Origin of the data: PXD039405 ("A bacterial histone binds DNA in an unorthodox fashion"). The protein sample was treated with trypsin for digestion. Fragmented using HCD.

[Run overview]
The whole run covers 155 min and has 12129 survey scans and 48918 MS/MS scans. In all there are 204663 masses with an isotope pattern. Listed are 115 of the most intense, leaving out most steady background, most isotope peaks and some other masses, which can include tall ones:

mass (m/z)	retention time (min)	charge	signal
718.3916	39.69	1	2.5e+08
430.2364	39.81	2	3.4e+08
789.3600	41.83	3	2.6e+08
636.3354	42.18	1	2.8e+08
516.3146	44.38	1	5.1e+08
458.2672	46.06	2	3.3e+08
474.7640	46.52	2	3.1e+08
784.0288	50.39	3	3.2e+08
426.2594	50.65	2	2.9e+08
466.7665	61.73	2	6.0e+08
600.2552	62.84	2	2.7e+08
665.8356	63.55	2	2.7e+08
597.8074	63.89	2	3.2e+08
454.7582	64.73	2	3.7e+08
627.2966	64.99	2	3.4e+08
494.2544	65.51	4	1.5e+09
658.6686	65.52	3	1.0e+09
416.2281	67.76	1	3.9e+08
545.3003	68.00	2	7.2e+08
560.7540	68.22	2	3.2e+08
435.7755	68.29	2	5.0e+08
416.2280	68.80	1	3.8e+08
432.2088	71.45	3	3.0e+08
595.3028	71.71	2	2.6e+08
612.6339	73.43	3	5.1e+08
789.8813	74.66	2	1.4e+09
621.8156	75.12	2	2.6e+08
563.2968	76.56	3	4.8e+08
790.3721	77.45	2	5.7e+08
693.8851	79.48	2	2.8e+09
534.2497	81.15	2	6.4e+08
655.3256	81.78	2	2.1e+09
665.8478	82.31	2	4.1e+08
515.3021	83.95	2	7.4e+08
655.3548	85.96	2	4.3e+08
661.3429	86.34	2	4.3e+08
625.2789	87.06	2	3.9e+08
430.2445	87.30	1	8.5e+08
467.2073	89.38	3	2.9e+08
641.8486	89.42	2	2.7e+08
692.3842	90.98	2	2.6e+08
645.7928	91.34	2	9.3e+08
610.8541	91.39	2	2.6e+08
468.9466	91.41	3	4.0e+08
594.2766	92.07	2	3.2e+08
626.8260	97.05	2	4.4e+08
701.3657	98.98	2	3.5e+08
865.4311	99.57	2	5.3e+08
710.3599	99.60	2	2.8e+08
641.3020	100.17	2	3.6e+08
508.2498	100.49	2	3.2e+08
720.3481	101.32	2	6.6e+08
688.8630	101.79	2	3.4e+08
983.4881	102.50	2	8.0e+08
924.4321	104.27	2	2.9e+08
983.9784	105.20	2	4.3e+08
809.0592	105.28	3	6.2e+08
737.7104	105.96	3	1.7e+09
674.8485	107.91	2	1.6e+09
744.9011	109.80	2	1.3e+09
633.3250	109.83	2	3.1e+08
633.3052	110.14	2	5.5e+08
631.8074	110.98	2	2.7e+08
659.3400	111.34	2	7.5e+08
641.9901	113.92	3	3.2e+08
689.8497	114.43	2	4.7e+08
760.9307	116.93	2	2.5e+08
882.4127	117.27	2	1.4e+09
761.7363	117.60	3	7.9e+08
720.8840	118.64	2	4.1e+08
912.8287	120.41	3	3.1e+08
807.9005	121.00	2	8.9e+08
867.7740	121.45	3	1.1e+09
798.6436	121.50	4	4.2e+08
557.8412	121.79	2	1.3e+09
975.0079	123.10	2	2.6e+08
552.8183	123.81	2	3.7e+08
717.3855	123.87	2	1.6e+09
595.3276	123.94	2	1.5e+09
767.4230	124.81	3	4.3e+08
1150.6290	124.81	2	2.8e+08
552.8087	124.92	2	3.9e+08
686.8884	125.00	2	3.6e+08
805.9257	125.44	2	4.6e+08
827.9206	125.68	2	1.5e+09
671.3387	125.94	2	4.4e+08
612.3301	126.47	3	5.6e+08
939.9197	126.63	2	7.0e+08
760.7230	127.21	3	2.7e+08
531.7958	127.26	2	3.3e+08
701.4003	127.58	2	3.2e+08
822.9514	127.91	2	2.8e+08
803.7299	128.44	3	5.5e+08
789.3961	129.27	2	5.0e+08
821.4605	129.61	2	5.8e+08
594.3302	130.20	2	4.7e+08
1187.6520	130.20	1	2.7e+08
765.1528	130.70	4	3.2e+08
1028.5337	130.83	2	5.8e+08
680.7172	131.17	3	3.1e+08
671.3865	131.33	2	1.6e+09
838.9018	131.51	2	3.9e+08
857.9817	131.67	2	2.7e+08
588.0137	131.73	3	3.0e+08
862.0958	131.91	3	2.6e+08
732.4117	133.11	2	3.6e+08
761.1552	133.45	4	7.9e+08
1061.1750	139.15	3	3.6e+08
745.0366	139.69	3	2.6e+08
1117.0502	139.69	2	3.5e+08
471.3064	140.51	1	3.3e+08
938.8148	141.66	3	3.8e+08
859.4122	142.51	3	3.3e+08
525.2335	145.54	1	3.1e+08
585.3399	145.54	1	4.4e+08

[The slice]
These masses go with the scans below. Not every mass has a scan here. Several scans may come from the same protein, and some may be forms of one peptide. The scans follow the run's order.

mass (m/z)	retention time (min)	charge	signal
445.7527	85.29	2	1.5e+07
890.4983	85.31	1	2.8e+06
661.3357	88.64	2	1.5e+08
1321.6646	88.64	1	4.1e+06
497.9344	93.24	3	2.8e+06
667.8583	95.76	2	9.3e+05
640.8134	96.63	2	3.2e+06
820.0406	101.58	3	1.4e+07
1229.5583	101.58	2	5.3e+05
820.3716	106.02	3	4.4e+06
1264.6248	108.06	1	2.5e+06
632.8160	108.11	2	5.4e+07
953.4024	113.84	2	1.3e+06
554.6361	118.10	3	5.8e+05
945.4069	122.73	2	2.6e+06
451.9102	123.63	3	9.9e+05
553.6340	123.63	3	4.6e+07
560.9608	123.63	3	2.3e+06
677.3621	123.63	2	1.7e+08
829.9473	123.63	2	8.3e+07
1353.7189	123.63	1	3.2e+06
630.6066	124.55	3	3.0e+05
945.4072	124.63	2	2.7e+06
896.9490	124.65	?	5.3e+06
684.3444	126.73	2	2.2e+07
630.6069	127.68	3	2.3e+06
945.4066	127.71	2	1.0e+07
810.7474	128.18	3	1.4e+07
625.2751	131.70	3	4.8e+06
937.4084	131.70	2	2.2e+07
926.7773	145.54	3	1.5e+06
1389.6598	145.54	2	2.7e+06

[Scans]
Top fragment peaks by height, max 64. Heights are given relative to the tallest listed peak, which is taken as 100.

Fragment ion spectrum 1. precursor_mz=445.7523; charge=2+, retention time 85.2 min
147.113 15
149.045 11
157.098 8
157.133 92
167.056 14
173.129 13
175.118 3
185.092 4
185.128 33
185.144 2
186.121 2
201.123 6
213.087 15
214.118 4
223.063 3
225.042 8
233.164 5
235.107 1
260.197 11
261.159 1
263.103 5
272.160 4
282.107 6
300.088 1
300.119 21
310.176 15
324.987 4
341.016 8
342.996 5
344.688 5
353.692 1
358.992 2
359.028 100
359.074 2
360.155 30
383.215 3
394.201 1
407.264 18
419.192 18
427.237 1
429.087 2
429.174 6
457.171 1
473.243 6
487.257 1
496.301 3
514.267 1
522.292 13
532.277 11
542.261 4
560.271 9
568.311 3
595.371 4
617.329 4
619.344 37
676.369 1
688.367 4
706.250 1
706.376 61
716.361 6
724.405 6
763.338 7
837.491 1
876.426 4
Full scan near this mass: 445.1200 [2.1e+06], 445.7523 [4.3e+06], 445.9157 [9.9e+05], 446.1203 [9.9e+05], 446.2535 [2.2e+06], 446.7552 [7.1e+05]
Likeliest peptide: ALSPDFIK
Confidence in the match: 0.99
Fragment assignments: 157.133 a2 | 706.376 y6 | 619.344 y5 | 185.128 b2 | 360.155 int PDF | 300.119 int SPD | 407.264 y3 | 213.087 int PD | 147.113 y1 | 310.176 y5(2+) | 522.292 y4 | 173.129 int LS-28 | 260.197 y2 | 157.098 int SP-28 | 282.107 int SPD-18 | 473.243 int PDFI | 201.123 int LS | 344.688 y6-18(2+) | 233.164 int FI-28 | 263.103 int DF | 185.092 int SP | 688.367 y6-18 | 272.160 b3 | 261.159 int FI | 235.107 int DF-28 | 353.692 y6(2+)

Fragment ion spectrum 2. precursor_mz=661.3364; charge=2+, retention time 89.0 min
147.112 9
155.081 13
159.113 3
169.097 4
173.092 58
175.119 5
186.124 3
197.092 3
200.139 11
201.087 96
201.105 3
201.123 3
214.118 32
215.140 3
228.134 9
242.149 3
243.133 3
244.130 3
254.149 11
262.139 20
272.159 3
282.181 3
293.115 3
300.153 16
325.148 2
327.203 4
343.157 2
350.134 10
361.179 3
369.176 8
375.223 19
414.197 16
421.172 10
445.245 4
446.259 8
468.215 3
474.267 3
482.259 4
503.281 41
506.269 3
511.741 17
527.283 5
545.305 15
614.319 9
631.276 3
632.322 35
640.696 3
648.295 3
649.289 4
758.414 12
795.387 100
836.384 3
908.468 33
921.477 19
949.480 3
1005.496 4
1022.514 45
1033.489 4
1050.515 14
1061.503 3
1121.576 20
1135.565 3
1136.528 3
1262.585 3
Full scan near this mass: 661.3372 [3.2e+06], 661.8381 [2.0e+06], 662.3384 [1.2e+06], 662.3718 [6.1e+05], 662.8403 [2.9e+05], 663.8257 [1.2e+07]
Likeliest peptide: AEVNIYEGALDK
Confidence in the match: 0.99
Fragment assignments: 795.387 y7 | 201.087 b2 | 173.092 a2 | 1022.514 y9 | 503.281 y5 | 632.322 y6 | 908.468 y8 | 214.118 int VN | 262.139 y2 | 1121.576 y10 | 375.223 y3 | 300.153 b3 | 414.197 b4 | 200.139 int NI-28 | 421.172 int YEGA | 350.134 int YEG | 147.112 y1 | 228.134 int NI | 614.319 y6-18 | 446.259 y4 | 527.283 b5 | 327.203 int VNI | 186.124 int VN-28 | 244.130 y2-18 | 242.149 int GAL | 272.159 a3

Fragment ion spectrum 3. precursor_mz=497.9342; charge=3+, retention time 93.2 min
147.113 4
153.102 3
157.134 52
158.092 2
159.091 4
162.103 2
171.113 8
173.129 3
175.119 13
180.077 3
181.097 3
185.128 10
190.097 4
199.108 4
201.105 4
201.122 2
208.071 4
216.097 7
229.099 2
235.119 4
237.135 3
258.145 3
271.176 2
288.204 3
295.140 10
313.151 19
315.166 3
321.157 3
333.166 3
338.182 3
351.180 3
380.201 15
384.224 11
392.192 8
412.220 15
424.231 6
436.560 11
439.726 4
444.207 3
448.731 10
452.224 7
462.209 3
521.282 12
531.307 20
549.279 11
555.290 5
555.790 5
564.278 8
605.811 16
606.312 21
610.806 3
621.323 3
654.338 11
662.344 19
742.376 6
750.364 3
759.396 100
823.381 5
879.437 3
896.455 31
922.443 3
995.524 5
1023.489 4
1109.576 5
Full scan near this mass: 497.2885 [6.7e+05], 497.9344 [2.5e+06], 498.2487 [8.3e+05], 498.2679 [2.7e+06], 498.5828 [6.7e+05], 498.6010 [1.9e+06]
Likeliest peptide: AIPTNVHPMGWLR
Confidence in the match: 0.99
Fragment assignments: 759.396 y6 | 157.134 a2 | 896.455 y7 | 606.312 y10(2+) M+1 | 531.307 y4 | 313.151 int PTN | 662.344 y5 | 605.811 y10(2+) | 412.220 int PTNV | 380.201 y6(2+) | 175.119 y1 | 436.560 y11(3+) | 549.279 int PTNVH | 654.338 y11(2+) | 448.731 y7(2+) | 185.128 b2 | 295.140 int PTN-18 | 171.113 int PT-28 | 452.224 int TNVH | 216.097 int TN | 742.376 y6-17 | 1109.576 y9 | 555.790 y9(2+) M+1 | 995.524 y8 | 555.290 y9(2+) | 235.119 int HP | 159.091 immonium W | 199.108 int PT | 201.105 int PM-28 | 351.180 int NVH | 315.166 int TNV | 237.135 int VH | 181.097 int PT-18 | 288.204 y2 | 879.437 y7-17 | 158.092 y1-17 | 229.099 int PM | 271.176 y2-17

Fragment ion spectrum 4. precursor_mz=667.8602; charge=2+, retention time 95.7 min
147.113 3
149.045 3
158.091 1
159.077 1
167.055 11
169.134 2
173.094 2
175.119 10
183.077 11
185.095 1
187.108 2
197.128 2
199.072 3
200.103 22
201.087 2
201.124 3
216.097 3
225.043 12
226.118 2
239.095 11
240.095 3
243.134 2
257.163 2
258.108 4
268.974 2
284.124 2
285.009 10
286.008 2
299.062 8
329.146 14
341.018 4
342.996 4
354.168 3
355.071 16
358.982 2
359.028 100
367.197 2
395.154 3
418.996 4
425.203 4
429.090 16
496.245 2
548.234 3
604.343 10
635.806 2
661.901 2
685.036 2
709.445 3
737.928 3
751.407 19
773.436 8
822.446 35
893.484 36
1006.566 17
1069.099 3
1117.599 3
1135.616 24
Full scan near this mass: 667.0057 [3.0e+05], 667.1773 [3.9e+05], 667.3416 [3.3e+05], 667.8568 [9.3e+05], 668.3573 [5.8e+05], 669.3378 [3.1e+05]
Likeliest peptide: AQELAAFSTQLR
Confidence in the match: 0.99
Fragment assignments: 893.484 y8 | 822.446 y7 | 1135.616 y10 | 200.103 b2 | 751.407 y6 | 1006.566 y9 | 329.146 b3 | 183.077 b2-17 | 175.119 y1 | 604.343 y5 | 258.108 int QE | 425.203 b4-17 | 1117.599 y10-18 | 496.245 b5-17 | 243.134 int EL | 158.091 y1-17

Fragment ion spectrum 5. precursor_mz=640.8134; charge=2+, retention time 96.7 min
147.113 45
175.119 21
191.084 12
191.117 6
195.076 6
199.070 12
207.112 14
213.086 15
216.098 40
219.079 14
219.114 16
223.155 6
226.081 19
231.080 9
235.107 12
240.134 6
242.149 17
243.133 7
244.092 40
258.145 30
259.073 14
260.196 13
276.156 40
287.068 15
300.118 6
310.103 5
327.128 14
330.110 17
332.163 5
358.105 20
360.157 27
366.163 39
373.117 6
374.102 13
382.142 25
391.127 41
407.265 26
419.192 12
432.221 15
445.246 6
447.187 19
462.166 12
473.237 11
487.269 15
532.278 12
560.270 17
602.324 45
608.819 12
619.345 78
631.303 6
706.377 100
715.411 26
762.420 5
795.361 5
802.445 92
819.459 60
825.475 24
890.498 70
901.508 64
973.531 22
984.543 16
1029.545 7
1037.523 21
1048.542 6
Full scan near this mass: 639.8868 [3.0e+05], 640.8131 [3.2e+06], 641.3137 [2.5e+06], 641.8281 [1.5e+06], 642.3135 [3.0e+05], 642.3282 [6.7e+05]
Relative to scan 1, the neutral mass is about 390.12 Da heavier. The peaks in common include scan 1's y1, y2, y3, y5 and y6.
Likeliest peptide: NEM(+15.99)ALSPDFIK
Confidence in the match: 0.99
Fragment assignments: 706.377 y6 | 619.345 y5 | 890.498 y8 | 819.459 y7 | 147.113 y1 | 602.324 y5-17 | 391.127 b3 | 216.098 a2 | 244.092 b2 | 360.157 int PDF | 407.265 y3 | 973.531 y9-64 | 447.187 int SPDF | 226.081 b2-18 | 213.086 int PD | 327.128 b3-64 | 219.079 int M(+15.99)A | 374.102 b3-17 | 260.196 y2 | 462.166 b4 | 191.084 int M(+15.99)A-28 | 473.237 int PDFI | 373.117 b3-18 | 300.118 int SPD | 332.163 int M(+15.99)AL

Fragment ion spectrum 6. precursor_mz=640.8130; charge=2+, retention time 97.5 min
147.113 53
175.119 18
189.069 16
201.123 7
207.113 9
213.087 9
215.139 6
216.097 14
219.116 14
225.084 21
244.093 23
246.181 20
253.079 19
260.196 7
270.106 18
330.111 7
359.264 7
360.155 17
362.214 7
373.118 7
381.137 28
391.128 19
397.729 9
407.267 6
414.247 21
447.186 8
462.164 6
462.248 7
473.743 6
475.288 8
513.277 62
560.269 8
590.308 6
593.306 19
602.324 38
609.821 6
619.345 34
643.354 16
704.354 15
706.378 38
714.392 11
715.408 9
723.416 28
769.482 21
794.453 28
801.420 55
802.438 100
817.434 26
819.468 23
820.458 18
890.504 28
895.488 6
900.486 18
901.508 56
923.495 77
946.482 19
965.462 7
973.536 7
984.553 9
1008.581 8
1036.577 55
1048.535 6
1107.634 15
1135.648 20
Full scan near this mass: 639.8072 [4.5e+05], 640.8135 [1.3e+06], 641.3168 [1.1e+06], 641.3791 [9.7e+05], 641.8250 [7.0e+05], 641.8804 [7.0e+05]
Same precursor as scan 5. Shared peaks include that scan's b4, y1, y2, y3, y5, y6, y7 and y8.
Likeliest peptide: NEM(+15.99)ALSPDFIK
Confidence in the match: 0.99
Fragment assignments: 802.438 y7-17 | 147.113 y1 | 602.324 y5-17 | 706.378 y6 | 619.345 y5 | 890.504 y8 | 819.468 y7 | 244.093 b2 | 391.128 b3 | 360.155 int PDF | 216.097 a2 | 447.186 int SPDF | 260.196 y2 | 373.118 b3-18 | 973.536 y9-64 | 407.267 y3 | 462.164 b4
Probably mixed in: RLQDPLAELVK, charge 2, m/z 641.38; its peaks: 246.181 y2 | 359.264 y3 | 513.277 b4 | 723.416 b6 | 769.482 y7 | 794.453 b7 | 923.495 b8 | 1036.577 b9 | 1135.648 b10

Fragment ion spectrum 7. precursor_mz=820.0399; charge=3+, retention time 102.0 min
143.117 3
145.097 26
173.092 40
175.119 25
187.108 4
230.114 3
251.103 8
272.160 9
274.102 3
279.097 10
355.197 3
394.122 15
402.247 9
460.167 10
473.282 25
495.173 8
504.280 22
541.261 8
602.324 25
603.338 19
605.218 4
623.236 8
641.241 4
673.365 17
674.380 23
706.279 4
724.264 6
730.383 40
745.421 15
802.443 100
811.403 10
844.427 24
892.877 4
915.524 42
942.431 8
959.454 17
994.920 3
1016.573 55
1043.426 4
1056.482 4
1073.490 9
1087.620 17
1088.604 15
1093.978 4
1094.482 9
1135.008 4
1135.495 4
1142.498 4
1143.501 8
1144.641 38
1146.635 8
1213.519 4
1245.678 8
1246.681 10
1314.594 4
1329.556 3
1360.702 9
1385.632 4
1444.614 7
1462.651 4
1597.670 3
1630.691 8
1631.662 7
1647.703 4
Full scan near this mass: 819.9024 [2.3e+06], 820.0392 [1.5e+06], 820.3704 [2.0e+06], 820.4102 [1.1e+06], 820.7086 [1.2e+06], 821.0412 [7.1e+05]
Likeliest peptide: TAVSLMAHWDSDANDNGAEANLR
Confidence in the match: 0.99
Fragment assignments: 730.383 y7 | 173.092 b2 | 145.097 a2 | 602.324 y5 | 175.119 y1 | 473.282 y4 | 844.427 y8 | 673.365 y6 | 959.454 y9 | 811.403 b8 | 272.160 b3 | 1073.490 y10 | 1094.482 y20(2+) M+1 | 402.247 y3 | 942.431 y9-17 | 1143.501 y21(2+) | 1630.691 y15-17 | 1647.703 y15 | 1093.978 y20(2+) | 1056.482 y10-17 | 1314.594 b12 | 1385.632 b13 | 1142.498 b22(2+) | 1135.008 y21-17(2+) | 187.108 int VS | 892.877 y16(2+) | 1329.556 y13-17 | 1597.670 b15-17 | 274.102 int SDA

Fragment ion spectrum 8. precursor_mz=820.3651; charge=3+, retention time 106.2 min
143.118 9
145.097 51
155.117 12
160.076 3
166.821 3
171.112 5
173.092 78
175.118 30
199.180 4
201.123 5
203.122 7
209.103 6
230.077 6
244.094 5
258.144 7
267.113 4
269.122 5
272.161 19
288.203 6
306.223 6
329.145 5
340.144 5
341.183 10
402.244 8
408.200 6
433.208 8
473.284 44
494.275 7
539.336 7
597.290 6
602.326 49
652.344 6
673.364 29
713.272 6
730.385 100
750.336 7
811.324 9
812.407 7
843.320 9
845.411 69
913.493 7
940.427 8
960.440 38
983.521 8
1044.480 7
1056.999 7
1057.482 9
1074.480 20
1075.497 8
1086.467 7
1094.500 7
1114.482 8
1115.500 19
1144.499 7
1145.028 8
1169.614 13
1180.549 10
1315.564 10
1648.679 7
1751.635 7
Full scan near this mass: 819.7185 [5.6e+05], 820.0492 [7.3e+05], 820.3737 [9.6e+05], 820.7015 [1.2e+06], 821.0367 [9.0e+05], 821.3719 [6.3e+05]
Against scan 7, this peptide measures about 0.98 Da heavier. The peaks in common include scan 7's b2, b3, y1, y3, y4, y5, y6 and y7. Moved by the same mass: that scan's y8 to 845.411, y9 to 960.440, y10 to 1074.480, y15 to 1648.679.
Likeliest peptide: TAVSLMAHWDSDANDN(+0.98)GAEANLR
Confidence in the match: 0.99
Fragment assignments: 730.385 y7 | 173.092 b2 | 845.411 y8 | 145.097 a2 | 602.326 y5 | 473.284 y4 | 960.440 y9 | 175.118 y1 | 673.364 y6 | 1074.480 y10 | 272.161 b3 | 341.183 b4-18 | 143.118 int AV-28 | 402.244 y3 | 258.144 int AVS | 1648.679 y15 | 750.336 b14(2+) | 1094.500 b10-18 | 288.203 y2 | 209.103 int AH | 230.077 int ND | 171.112 int AV | 340.144 int MAH | 201.123 int SL | 244.094 int N(+0.98)GA | 329.145 int GAEA

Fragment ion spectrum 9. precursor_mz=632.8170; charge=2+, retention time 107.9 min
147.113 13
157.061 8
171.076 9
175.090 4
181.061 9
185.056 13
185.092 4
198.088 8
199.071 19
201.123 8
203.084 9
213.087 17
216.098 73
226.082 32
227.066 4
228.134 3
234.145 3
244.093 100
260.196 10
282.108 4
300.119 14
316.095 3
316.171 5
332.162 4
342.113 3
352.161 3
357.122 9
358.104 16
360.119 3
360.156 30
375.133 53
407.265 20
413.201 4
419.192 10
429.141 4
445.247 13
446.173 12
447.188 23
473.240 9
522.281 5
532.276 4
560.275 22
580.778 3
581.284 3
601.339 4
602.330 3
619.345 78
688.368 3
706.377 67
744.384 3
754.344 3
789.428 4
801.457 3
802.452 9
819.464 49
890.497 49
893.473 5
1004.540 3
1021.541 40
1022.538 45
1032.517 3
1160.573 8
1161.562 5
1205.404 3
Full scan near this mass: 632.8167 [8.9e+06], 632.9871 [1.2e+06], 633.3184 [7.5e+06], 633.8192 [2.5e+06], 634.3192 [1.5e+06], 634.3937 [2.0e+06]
Against scan 6, this peptide measures about 15.99 Da lighter. The peaks in common include that scan's b2, y1, y2, y3, y5, y6, y7 and y8. Shifted by that mass: scan 6's b3 to 375.133, b4 to 446.173.
Likeliest peptide: NEMALSPDFIK
Confidence in the match: 0.99
Fragment assignments: 244.093 b2 | 619.345 y5 | 216.098 a2 | 706.377 y6 | 375.133 b3 | 890.497 y8 | 819.464 y7 | 1022.538 y9 M+1 | 1021.541 y9 | 226.082 b2-18 | 360.156 int PDF | 447.188 int SPDF | 407.265 y3 | 213.087 int PD | 358.104 b3-17 | 300.119 int SPD | 147.113 y1 | 446.173 b4 | 260.196 y2 | 203.084 int MA | 473.240 int PDFI | 357.122 b3-18 | 201.123 int LS | 316.171 int MAL | 185.092 int SP | 601.339 y5-18 | 429.141 b4-17 | 175.090 int MA-28 | 227.066 b2-17 | 413.201 int LSPD | 282.108 int SPD-18 | 801.457 y7-18 | 688.368 y6-18

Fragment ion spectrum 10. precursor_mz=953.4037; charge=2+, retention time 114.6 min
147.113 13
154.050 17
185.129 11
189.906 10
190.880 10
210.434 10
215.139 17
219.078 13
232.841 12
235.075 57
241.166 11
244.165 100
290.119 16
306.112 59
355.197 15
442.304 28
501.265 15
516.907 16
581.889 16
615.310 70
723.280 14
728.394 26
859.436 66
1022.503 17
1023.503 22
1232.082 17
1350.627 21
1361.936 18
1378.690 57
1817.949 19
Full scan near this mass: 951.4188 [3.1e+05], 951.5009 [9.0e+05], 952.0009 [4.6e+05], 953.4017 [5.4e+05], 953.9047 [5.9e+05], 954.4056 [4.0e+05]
Likeliest peptide: SM(+15.99)AWNM(+15.99)MYMLGGGAEPK
Confidence in the match: 0.50
Other possibilities: SM(+15.99)AWNMM(+15.99)YMLGGGAEPK (prob. 0.40); SMAWNM(+15.99)M(+15.99)YMLGGGAEPK (prob. 0.05)
Fragment assignments for the first candidate: 244.165 y2 | 615.310 y7 | 859.436 y9 | 306.112 b3 | 235.075 b2 | 728.394 y8 | 1022.503 y10 | 355.197 y3-18 | 501.265 y5 | 147.113 y1 | 219.078 int M(+15.99)A

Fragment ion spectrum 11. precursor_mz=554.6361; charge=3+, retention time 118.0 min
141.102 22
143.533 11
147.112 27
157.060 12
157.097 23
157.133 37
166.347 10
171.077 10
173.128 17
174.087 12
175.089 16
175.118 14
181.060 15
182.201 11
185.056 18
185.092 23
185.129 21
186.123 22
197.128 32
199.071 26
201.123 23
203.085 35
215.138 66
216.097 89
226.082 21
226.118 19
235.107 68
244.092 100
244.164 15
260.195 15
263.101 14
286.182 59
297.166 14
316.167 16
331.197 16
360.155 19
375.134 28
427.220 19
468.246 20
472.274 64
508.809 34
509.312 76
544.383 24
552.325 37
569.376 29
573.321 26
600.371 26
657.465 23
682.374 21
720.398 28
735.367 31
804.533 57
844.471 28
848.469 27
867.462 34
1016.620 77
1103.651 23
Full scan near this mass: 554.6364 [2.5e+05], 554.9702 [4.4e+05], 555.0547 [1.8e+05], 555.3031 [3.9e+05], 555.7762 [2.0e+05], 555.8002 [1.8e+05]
Against scan 9, the neutral mass is about 397.27 Da heavier. The peaks in common include that scan's b2, b3, y1 and y2. Shifted by that mass: scan 9's y3 to 804.533 (y6 here), y5 to 1016.620 (y8 here), y6 to 1103.651 (y9 here).
Likeliest peptide: NEMALSPDFIK(+57.02)VLK
Confidence in the match: 0.70
Other possibilities: none of these (prob. 0.30)
Fragment assignments: 244.092 b2 | 216.097 a2 | 1016.620 y8 | 804.533 y6 | 552.325 y9(2+) | 508.809 y8(2+) | 375.134 b3 | 147.112 y1 | 544.383 y4 | 1103.651 y9 | 657.465 y5 | 226.082 b2-18 | 360.155 int PDF | 316.167 int MAL | 260.195 y2

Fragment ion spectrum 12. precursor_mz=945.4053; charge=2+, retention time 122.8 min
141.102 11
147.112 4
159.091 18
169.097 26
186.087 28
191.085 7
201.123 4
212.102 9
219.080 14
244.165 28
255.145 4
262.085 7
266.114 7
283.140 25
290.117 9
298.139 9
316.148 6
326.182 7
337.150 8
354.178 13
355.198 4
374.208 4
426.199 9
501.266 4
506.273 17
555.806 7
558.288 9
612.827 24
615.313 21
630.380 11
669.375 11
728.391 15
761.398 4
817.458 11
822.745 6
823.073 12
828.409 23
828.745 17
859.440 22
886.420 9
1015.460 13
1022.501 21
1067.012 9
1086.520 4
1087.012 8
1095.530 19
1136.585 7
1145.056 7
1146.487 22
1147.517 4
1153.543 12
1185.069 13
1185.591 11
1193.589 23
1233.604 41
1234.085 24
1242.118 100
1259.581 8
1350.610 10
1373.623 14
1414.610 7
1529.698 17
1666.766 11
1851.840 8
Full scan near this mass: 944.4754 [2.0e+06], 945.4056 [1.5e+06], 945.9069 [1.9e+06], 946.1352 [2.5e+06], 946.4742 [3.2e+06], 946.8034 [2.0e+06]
Likeliest peptide: SMAWNM(+15.99)MYMLGGGAEPK
Confidence in the match: 0.95
Fragment assignments: 186.087 int GGA | 244.165 y2 | 859.440 y9 | 1022.501 y10 | 615.313 y7 | 159.091 immonium W | 728.391 y8 | 219.080 b2 | 1153.543 y11 | 1350.610 y13-64 | 558.288 y6 | 290.117 b3 | 298.139 int AEP | 1414.610 y13 | 191.085 a2 | 355.198 y3-18 | 147.112 y1 | 501.266 y5

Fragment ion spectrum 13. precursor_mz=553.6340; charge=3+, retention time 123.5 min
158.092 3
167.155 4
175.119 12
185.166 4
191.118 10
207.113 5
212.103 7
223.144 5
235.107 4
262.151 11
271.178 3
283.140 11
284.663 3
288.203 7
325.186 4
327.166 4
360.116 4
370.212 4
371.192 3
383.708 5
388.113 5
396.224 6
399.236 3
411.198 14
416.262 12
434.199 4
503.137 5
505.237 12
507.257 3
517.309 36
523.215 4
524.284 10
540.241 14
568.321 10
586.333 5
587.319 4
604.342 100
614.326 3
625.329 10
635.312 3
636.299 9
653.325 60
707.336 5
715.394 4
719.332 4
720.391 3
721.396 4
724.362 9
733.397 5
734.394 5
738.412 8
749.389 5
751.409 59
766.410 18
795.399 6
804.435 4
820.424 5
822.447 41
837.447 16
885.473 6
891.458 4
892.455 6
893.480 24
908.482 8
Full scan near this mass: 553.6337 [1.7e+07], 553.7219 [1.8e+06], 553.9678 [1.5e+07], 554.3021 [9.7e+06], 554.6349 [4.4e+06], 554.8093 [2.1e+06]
Against scan 4, this peptide measures about 324.17 Da heavier. Shared peaks include scan 4's y1, y5, y6, y7 and y8. Shifted by that mass: that scan's b2 to 524.284 (b5 here), b3 to 653.325 (b6 here).
Likeliest peptide: LPNAQELAAFSTQLR
Confidence in the match: 0.99
Fragment assignments: 604.342 y5 | 653.325 b6 | 751.409 y6 | 822.447 y7 | 517.309 y4 | 893.480 y8 | 766.410 b7 | 837.447 b8 | 411.198 int PNAQ | 540.241 int PNAQE | 416.262 y3 | 175.119 y1 | 283.140 int PNA | 524.284 b5 | 625.329 a6 | 636.299 b6-17 | 738.412 a7 | 908.482 b9 | 212.103 int PN | 288.203 y2 | 396.224 b4 | 820.424 b8-17 | 207.113 int FS-28 | 733.397 y6-18 | 749.389 b7-17 | 586.333 y5-18 | 587.319 y5-17 | 804.435 y7-18 | 235.107 int FS | 325.186 b3 | 891.458 b9-17 | 271.178 y2-17 | 158.092 y1-17 | 399.236 y3-17 | 507.257 b5-17 | 371.192 int QEL | 635.312 b6-18

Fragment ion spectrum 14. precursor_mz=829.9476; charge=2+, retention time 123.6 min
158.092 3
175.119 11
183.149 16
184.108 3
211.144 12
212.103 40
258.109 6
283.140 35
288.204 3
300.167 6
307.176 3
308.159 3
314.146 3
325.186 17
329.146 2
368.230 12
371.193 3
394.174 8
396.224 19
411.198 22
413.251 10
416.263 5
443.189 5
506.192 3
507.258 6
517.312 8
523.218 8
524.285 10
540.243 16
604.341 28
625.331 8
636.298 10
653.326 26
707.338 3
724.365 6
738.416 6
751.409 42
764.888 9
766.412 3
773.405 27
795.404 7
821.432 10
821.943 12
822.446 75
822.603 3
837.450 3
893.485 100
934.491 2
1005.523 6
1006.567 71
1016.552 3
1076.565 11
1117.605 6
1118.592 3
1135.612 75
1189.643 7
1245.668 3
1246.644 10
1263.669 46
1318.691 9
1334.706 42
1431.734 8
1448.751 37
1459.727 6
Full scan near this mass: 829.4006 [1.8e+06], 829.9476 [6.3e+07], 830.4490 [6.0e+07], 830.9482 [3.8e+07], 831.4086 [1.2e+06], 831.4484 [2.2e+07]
The same neutral mass as scan 13, at another charge and at about the same time. The peaks in common include that scan's y1, y2, y3, y4, y5, y6, y7 and y8.
Likeliest peptide: LPNAQELAAFSTQLR
Confidence in the match: 0.99
Fragment assignments: 893.485 y8 | 822.446 y7 | 1135.612 y10 | 1006.567 y9 | 1263.669 y11 | 1334.706 y12 | 751.409 y6 | 212.103 int PN | 1448.751 y13 | 283.140 int PNA | 604.341 y5 | 773.405 y14(2+) | 653.326 b6 | 411.198 int PNAQ | 396.224 b4 | 325.186 b3 | 183.149 a2 | 540.243 int PNAQE | 368.230 a4 | 211.144 b2 | 175.119 y1 | 524.285 b5 | 1246.644 y11-17 | 821.432 parent-17(2+) | 636.298 b6-17 | 764.888 y14-17(2+) | 625.331 a6 | 1431.734 y13-17 | 517.312 y4 | 738.416 a7 | 1117.605 y10-18 | 258.109 int QE | 507.258 b5-17 | 416.263 y3 | 443.189 int NAQE | 308.159 b3-17 | 1245.668 y11-18 | 1118.592 y10-17 | 184.108 int PN-28 | 314.146 int NAQ | 288.204 y2 | 307.176 b3-18 | 837.450 b8 | 158.092 y1-17 | 766.412 b7 | 371.193 int QEL | 329.146 int AQE

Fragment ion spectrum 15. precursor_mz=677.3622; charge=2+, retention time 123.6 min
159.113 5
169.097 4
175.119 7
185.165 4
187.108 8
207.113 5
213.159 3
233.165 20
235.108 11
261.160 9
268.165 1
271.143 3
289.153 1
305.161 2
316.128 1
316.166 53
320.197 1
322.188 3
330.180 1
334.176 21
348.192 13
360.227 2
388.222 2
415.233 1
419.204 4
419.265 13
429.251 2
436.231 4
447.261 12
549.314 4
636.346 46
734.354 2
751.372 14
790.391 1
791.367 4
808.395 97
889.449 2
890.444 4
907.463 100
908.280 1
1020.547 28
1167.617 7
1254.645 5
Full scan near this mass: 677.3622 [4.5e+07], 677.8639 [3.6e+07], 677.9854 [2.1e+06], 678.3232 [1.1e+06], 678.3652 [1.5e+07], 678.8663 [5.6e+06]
Likeliest peptide: VSFIVGDSLNFR
Confidence in the match: 0.99
Fragment assignments: 907.463 y8 | 808.395 y7 | 316.166 b3-18 | 636.346 y5 | 1020.547 y9 | 334.176 b3 | 233.165 int FI-28 | 751.372 y6 | 348.192 int SFI | 419.265 a4 | 447.261 b4 | 235.108 int SF | 261.160 int FI | 187.108 b2 | 1167.617 y10 | 175.119 y1 | 1254.645 y11 | 207.113 int SF-28 | 159.113 a2 | 890.444 y8-17 | 436.231 y3 | 185.165 int IV-28 | 419.204 y3-17 | 169.097 b2-18 | 791.367 y7-17 | 549.314 y4 | 213.159 int IV | 322.188 y2 | 889.449 y8-18 | 429.251 b4-18 | 360.227 int FIV | 734.354 y6-17 | 305.161 y2-17 | 790.391 y7-18 | 330.180 int SFI-18

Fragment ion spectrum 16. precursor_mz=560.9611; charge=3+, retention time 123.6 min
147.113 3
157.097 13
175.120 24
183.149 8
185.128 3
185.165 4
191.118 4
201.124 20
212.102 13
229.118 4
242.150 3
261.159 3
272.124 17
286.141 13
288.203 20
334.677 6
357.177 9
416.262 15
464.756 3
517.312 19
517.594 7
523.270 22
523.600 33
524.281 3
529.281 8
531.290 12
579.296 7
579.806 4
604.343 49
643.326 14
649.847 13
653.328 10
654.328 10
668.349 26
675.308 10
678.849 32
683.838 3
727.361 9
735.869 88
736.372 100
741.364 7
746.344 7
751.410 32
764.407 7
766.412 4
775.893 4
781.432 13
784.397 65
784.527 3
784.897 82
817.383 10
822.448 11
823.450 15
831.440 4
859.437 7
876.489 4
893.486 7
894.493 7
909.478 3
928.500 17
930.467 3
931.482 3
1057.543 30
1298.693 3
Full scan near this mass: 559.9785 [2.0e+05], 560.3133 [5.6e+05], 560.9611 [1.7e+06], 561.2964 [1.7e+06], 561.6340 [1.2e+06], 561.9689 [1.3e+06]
Against scan 14, this peptide measures about 21.98 Da heavier. Recurring here: that scan's y1, y2, y3, y4, y5, y6, y7 and y8. Moved by the same mass, divided by the ion's charge: scan 14's b6 to 675.308, b8 to 859.437, y14(2+) to 784.397.
Likeliest peptide: LPNAQELAAFSTQLR with a sodium ion in place of a proton (+21.982 Da) (unlocalised)
Confidence in the match: 0.90
Fragment assignments: 736.372 y13(2+) M+1 | 735.869 y13(2+) | 784.897 y14(2+) M+1 | 784.397 y14(2+) | 604.343 y5 | 523.600 y14(3+) M+1 | 678.849 y12(2+) | 751.410 y6 | 175.120 y1 | 523.270 y14(3+) | 288.203 y2 | 517.312 y4 | 416.262 y3 | 643.326 y11(2+) | 212.102 int PN | 822.448 y7 | 675.308 b6 | 727.361 y13-17(2+) | 183.149 a2 | 859.437 b8 | 894.493 y8 M+1 | 579.296 y10(2+) | 893.486 y8 | 831.440 a8 | 185.128 int LA | 524.281 b5 | 930.467 b9 | 242.150 int QL

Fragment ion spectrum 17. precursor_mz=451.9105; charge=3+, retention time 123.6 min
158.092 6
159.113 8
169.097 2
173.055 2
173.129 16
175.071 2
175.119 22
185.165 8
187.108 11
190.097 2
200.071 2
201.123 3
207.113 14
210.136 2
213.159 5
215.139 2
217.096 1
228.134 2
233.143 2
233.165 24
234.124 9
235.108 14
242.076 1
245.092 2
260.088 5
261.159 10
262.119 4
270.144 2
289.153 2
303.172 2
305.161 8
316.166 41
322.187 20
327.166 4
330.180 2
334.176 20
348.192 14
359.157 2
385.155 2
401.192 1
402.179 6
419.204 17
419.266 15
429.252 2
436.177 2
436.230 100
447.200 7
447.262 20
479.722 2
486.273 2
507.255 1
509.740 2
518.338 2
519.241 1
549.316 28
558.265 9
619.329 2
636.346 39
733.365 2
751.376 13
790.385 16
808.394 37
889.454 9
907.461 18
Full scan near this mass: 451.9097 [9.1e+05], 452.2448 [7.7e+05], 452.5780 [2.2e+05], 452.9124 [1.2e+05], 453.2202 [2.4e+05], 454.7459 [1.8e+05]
Same neutral mass as scan 15, in a different charge state and at about the same time. Recurring here: scan 15's y1, y2, y3, y4, y5, y6, y7 and y8.
Likeliest peptide: VSFIVGDSLNFR
Confidence in the match: 0.99
Fragment assignments: 436.230 y3 | 316.166 b3-18 | 636.346 y5 | 808.394 y7 | 549.316 y4 | 233.165 int FI-28 | 175.119 y1 | 322.187 y2 | 447.262 b4 | 334.176 b3 | 907.461 y8 | 419.204 y3-17 | 790.385 y7-18 | 173.129 int SL-28 | 419.266 a4 | 235.108 int SF | 348.192 int SFI | 207.113 int SF-28 | 751.376 y6 | 187.108 b2 | 261.159 int FI | 234.124 int NF-28 | 889.454 y8-18 | 159.113 a2 | 305.161 y2-17 | 185.165 int IV-28 | 158.092 y1-17 | 213.159 int IV | 260.088 int GDS | 262.119 int NF | 201.123 int SL | 429.252 b4-18 | 169.097 b2-18 | 173.055 int GD | 733.365 y6-18 | 359.157 int VGDS | 330.180 int SFI-18 | 228.134 int LN | 217.096 int SF-18 | 242.076 int GDS-18

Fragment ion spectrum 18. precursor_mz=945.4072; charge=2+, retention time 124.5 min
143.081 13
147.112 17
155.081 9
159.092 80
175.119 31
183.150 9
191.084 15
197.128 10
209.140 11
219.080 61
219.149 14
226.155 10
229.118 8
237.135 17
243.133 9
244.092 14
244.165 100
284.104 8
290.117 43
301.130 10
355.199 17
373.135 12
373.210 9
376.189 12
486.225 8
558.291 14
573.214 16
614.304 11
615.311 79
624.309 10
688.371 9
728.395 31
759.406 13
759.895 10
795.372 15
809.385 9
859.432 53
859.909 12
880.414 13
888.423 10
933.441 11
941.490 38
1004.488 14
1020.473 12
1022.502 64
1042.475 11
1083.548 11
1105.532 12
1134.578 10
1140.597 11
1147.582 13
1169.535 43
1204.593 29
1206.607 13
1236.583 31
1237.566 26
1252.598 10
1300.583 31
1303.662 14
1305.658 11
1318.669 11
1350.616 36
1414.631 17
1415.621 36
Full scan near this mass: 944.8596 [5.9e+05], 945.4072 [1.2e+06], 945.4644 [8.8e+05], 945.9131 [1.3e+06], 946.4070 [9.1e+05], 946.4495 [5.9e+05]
The same precursor as scan 12, but 2 min later. A modification may sit on another residue here, which would move the fragments between the two sites. The peaks in common include that scan's y1, y2, y6, y7, y8, y9, y10 and y13.
Likeliest peptide: SMAWNMM(+15.99)YMLGGGAEPK
Confidence in the match: 0.98
Fragment assignments: 244.165 y2 | 159.092 immonium W | 615.311 y7 | 1022.502 y10 | 219.080 b2 | 859.432 y9 | 290.117 b3 | 1169.535 y11 | 1350.616 y13-64 | 728.395 y8 | 1236.583 y12-64 | 1300.583 y12 | 355.199 y3-18 | 1414.631 y13 | 147.112 y1 | 573.214 b5-17 | 191.084 a2 | 558.291 y6 | 1004.488 y10-18 | 1105.532 y11-64 | 226.155 y2-18 | 301.130 int WN | 373.210 y3

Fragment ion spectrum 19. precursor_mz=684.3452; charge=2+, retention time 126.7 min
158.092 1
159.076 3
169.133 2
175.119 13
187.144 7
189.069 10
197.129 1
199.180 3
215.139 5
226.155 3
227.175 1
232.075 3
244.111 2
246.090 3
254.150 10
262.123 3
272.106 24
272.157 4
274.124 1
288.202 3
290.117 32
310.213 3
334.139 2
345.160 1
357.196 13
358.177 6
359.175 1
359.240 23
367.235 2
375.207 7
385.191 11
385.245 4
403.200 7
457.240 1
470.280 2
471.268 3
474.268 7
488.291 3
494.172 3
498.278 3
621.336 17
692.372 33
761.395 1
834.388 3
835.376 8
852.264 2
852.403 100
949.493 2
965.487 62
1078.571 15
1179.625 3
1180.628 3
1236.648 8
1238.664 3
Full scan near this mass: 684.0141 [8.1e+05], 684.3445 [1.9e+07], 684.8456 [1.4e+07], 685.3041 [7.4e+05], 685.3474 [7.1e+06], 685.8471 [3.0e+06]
Likeliest peptide: MGTLLC(+57.02)AFDAIR
Confidence in the match: 0.99
Fragment assignments: 852.403 y7 | 965.487 y8 | 692.372 y6 | 290.117 b3 | 272.106 b3-18 | 359.240 y3 | 621.336 y5 | 1078.571 y9 | 175.119 y1 | 385.191 b4-18 | 189.069 b2 | 835.376 y7-17 | 1236.648 y11 | 375.207 a4 | 474.268 y4 | 187.144 int TL-28 | 403.200 b4 | 215.139 int TL | 385.245 int GTLL | 199.180 int LL-28 | 288.202 y2 | 498.278 b5-18 | 1180.628 y10 M+1 | 159.076 int GT | 1179.625 y10 | 262.123 a3 | 494.172 int C(+57.02)AFD | 232.075 int C(+57.02)A | 834.388 y7-18 | 334.139 int AFD | 274.124 int LC(+57.02) | 158.092 y1-17 | 227.175 int LL | 457.240 y4-17 | 345.160 int LC(+57.02)A | 197.129 int TL-18

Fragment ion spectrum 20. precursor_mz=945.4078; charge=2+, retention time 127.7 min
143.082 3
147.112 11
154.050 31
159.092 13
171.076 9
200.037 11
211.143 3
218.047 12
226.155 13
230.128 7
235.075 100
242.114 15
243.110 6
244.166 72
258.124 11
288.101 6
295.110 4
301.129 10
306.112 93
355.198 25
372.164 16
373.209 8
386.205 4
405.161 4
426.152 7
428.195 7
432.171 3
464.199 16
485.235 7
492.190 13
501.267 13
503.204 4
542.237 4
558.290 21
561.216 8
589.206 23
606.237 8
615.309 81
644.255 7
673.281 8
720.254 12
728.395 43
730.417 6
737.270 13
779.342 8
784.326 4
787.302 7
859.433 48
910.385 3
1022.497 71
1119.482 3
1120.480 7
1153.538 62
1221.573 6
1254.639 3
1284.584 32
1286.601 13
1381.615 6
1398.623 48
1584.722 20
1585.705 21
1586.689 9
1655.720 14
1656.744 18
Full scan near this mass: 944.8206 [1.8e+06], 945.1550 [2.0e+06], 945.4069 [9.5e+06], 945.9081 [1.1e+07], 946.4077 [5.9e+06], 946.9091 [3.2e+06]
Same precursor as scan 18, but 3 min later. A modification may sit on another residue here, which would move the fragments between the two sites. Shared peaks include that scan's y1, y2, y3, y6, y7, y8, y9 and y10.
Likeliest peptide: SM(+15.99)AWNMMYMLGGGAEPK
Confidence in the match: 0.99
Fragment assignments: 235.075 b2 | 306.112 b3 | 615.309 y7 | 244.166 y2 | 1022.497 y10 | 1153.538 y11 | 1398.623 y13 | 859.433 y9 | 728.395 y8 | 1284.584 y12 | 355.198 y3-18 | 589.206 b5-17 | 558.290 y6 | 372.164 int AWN | 464.199 a4 | 242.114 b3-64 | 501.267 y5 | 226.155 y2-18 | 159.092 immonium W | 737.270 b6 | 492.190 b4 | 720.254 b6-17 | 147.112 y1 | 258.124 int AW | 301.129 int WN | 171.076 b2-64 | 606.237 b5 | 373.209 y3 | 673.281 b6-64 | 426.152 int MMY | 428.195 b4-64 | 230.128 int AW-28 | 243.110 int GGGA | 288.101 b3-18 | 503.204 int AWNM | 295.110 int MY | 405.161 int M(+15.99)AW | 542.237 b5-64 | 432.171 int WNM

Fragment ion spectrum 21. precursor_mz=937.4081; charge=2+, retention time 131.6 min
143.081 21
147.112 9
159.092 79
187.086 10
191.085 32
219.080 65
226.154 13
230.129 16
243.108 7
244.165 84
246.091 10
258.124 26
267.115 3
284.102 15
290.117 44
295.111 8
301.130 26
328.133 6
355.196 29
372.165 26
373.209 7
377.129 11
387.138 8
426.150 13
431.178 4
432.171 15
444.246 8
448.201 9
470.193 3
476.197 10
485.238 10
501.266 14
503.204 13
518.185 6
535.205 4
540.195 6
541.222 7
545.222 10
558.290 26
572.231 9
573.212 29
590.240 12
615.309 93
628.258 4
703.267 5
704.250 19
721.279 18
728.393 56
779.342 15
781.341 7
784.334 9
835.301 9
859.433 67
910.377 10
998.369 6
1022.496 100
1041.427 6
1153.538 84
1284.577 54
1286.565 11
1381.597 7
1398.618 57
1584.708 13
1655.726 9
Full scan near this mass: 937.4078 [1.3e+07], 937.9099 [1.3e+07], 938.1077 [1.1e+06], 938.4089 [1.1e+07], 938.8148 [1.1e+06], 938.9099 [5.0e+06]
Compared with scan 12, this peptide measures about 15.99 Da lighter. The peaks in common include that scan's y2, y5, y6, y7, y8, y9, y10 and y11. Shifted by that mass: scan 12's y13 to 1398.618.
Likeliest peptide: SMAWNMMYMLGGGAEPK
Confidence in the match: 0.99
Fragment assignments: 1022.496 y10 | 615.309 y7 | 244.165 y2 | 1153.538 y11 | 159.092 immonium W | 859.433 y9 | 219.080 b2 | 1398.618 y13 | 728.393 y8 | 1284.577 y12 | 290.117 b3 | 191.085 a2 | 573.212 b5-17 | 355.196 y3-18 | 558.290 y6 | 301.130 int WN | 258.124 int AW | 372.165 int AWN | 704.250 b6-17 | 721.279 b6 | 230.129 int AW-28 | 432.171 int WNM | 501.266 y5 | 226.154 y2-18 | 1584.708 y14 | 503.204 int MAWN | 426.150 int MMY | 590.240 b5 | 377.129 int NMM | 476.197 b4 | 246.091 int NM | 147.112 y1 | 448.201 a4 | 784.334 y14-17(2+) | 572.231 b5-18 | 1655.726 y15 | 295.111 int MY | 444.246 y4 | 243.108 int GGGA | 373.209 y3 | 1381.597 y13-17 | 540.195 int NMMY | 703.267 b6-18 | 267.115 int MY-28

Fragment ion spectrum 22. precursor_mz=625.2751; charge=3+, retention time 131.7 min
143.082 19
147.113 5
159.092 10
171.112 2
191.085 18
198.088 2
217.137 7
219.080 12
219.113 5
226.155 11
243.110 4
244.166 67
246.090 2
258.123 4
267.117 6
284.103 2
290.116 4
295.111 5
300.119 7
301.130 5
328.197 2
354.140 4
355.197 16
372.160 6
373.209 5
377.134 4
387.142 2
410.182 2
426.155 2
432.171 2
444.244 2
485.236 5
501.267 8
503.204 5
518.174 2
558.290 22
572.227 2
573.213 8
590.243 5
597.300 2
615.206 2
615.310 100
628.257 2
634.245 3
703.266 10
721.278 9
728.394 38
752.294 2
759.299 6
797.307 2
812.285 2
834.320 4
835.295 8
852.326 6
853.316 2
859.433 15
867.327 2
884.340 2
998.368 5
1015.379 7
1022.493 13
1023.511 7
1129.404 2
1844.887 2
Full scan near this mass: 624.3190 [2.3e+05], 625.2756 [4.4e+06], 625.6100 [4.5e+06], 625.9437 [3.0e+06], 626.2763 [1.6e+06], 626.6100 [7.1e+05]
Same neutral mass as scan 21, at another charge and at about the same time. Recurring here: scan 21's y3, y4, y5, y6, y7, y8, y9 and y10.
Likeliest peptide: SMAWNMMYMLGGGAEPK
Confidence in the match: 0.99
Fragment assignments: 615.310 y7 | 244.166 y2 | 728.394 y8 | 558.290 y6 | 191.085 a2 | 355.197 y3-18 | 859.433 y9 | 1022.493 y10 | 219.080 b2 | 226.155 y2-18 | 703.266 b6-18 | 159.092 immonium W | 721.278 b6 | 501.267 y5 | 835.295 b7-17 | 573.213 b5-17 | 1015.379 b8 | 267.117 int MY-28 | 852.326 b7 | 301.130 int WN | 147.113 y1 | 998.368 b8-17 | 503.204 int MAWN | 590.243 b5 | 295.111 int MY | 373.209 y3 | 243.110 int GGGA | 377.134 int NMM | 290.116 b3 | 258.123 int AW | 834.320 b7-18 | 432.171 int WNM | 444.244 y4 | 572.227 b5-18 | 1129.404 b9-17 | 246.090 int NM | 597.300 y7-18 | 426.155 int MMY | 171.112 int LG

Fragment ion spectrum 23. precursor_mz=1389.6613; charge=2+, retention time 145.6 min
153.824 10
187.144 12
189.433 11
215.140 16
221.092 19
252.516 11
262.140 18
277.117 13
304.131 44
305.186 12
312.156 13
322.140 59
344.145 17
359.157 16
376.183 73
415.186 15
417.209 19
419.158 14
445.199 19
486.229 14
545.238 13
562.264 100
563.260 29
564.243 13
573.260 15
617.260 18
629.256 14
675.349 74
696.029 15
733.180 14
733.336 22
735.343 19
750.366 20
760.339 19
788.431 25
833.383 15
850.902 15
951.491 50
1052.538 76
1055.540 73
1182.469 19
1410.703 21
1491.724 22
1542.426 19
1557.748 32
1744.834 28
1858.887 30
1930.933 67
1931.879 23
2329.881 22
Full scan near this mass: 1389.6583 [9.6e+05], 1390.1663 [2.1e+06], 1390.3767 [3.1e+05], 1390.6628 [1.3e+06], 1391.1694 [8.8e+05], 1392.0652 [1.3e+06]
Likeliest peptide: GYTIDDLAANSTFEEVTYLLWNDK
Confidence in the match: 0.90
Fragment assignments: 562.264 y4 | 1052.538 y8 | 675.349 y5 | 376.183 y3 | 322.140 b3 | 951.491 y7 | 304.131 b3-18 | 1858.887 y15 | 1744.834 y14 | 788.431 y6 | 417.209 b4-18 | 221.092 b2 | 262.140 y2 | 344.145 int IDD | 359.157 y3-17 | 215.140 int TI | 415.186 int DDLA | 545.238 y4-17 | 277.117 int FE | 187.144 int TI-28

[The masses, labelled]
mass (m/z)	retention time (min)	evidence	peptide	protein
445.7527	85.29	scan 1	ALSPDFIK	citZ
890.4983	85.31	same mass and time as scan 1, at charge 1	ALSPDFIK	citZ
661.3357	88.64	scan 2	AEVNIYEGALDK	citZ
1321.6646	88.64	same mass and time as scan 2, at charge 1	AEVNIYEGALDK	citZ
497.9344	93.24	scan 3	AIPTNVHPMGWLR	citZ
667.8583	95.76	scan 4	AQELAAFSTQLR	citZ
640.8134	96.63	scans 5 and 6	NEM(+15.99)ALSPDFIK	citZ
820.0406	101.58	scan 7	TAVSLMAHWDSDANDNGAEANLR	citZ
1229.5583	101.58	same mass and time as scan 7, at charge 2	TAVSLMAHWDSDANDNGAEANLR	citZ
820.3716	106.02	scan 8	TAVSLMAHWDSDANDN(+0.98)GAEANLR	citZ
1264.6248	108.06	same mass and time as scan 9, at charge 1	NEMALSPDFIK	citZ
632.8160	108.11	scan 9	NEMALSPDFIK	citZ
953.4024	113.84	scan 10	SM(+15.99)AWNM(+15.99)MYMLGGGAEPK (site uncertain)	citZ
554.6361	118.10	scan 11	NEMALSPDFIK(+57.02)VLK (uncertain)	citZ, if the peptide is right
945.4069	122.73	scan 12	SMAWNM(+15.99)MYMLGGGAEPK	citZ
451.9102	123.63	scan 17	VSFIVGDSLNFR	citZ
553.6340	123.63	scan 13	LPNAQELAAFSTQLR	citZ
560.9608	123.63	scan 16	LPNAQELAAFSTQLR, carrying a sodium ion in place of a proton (+21.982 Da) at an undetermined site	citZ
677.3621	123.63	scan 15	VSFIVGDSLNFR	citZ
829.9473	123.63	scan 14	LPNAQELAAFSTQLR	citZ
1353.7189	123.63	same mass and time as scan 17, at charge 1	VSFIVGDSLNFR	citZ
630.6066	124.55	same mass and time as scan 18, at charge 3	SMAWNMM(+15.99)YMLGGGAEPK	citZ
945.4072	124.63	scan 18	SMAWNMM(+15.99)YMLGGGAEPK	citZ
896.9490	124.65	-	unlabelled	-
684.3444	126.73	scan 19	MGTLLC(+57.02)AFDAIR	citZ
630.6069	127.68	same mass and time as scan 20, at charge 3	SM(+15.99)AWNMMYMLGGGAEPK	citZ
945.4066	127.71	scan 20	SM(+15.99)AWNMMYMLGGGAEPK	citZ
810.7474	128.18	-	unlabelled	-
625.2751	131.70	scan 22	SMAWNMMYMLGGGAEPK	citZ
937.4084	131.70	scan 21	SMAWNMMYMLGGGAEPK	citZ
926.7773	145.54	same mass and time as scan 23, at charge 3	GYTIDDLAANSTFEEVTYLLWNDK	citZ
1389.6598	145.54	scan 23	GYTIDDLAANSTFEEVTYLLWNDK	citZ

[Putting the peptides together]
- Scans 1, 2, 3, 4, 5, 6, 7, 8, 9, 10, 12, 13, 14, 15, 16, 17, 18, 19, 20, 21, 22 and 23: 11 peptides of Citrate synthase (citZ, Q6MQB4). These scans cover residues 2-13, 25-86, 90-125, 134-145 and 158-174 of its 379 residues. Scan 11 may belong here too.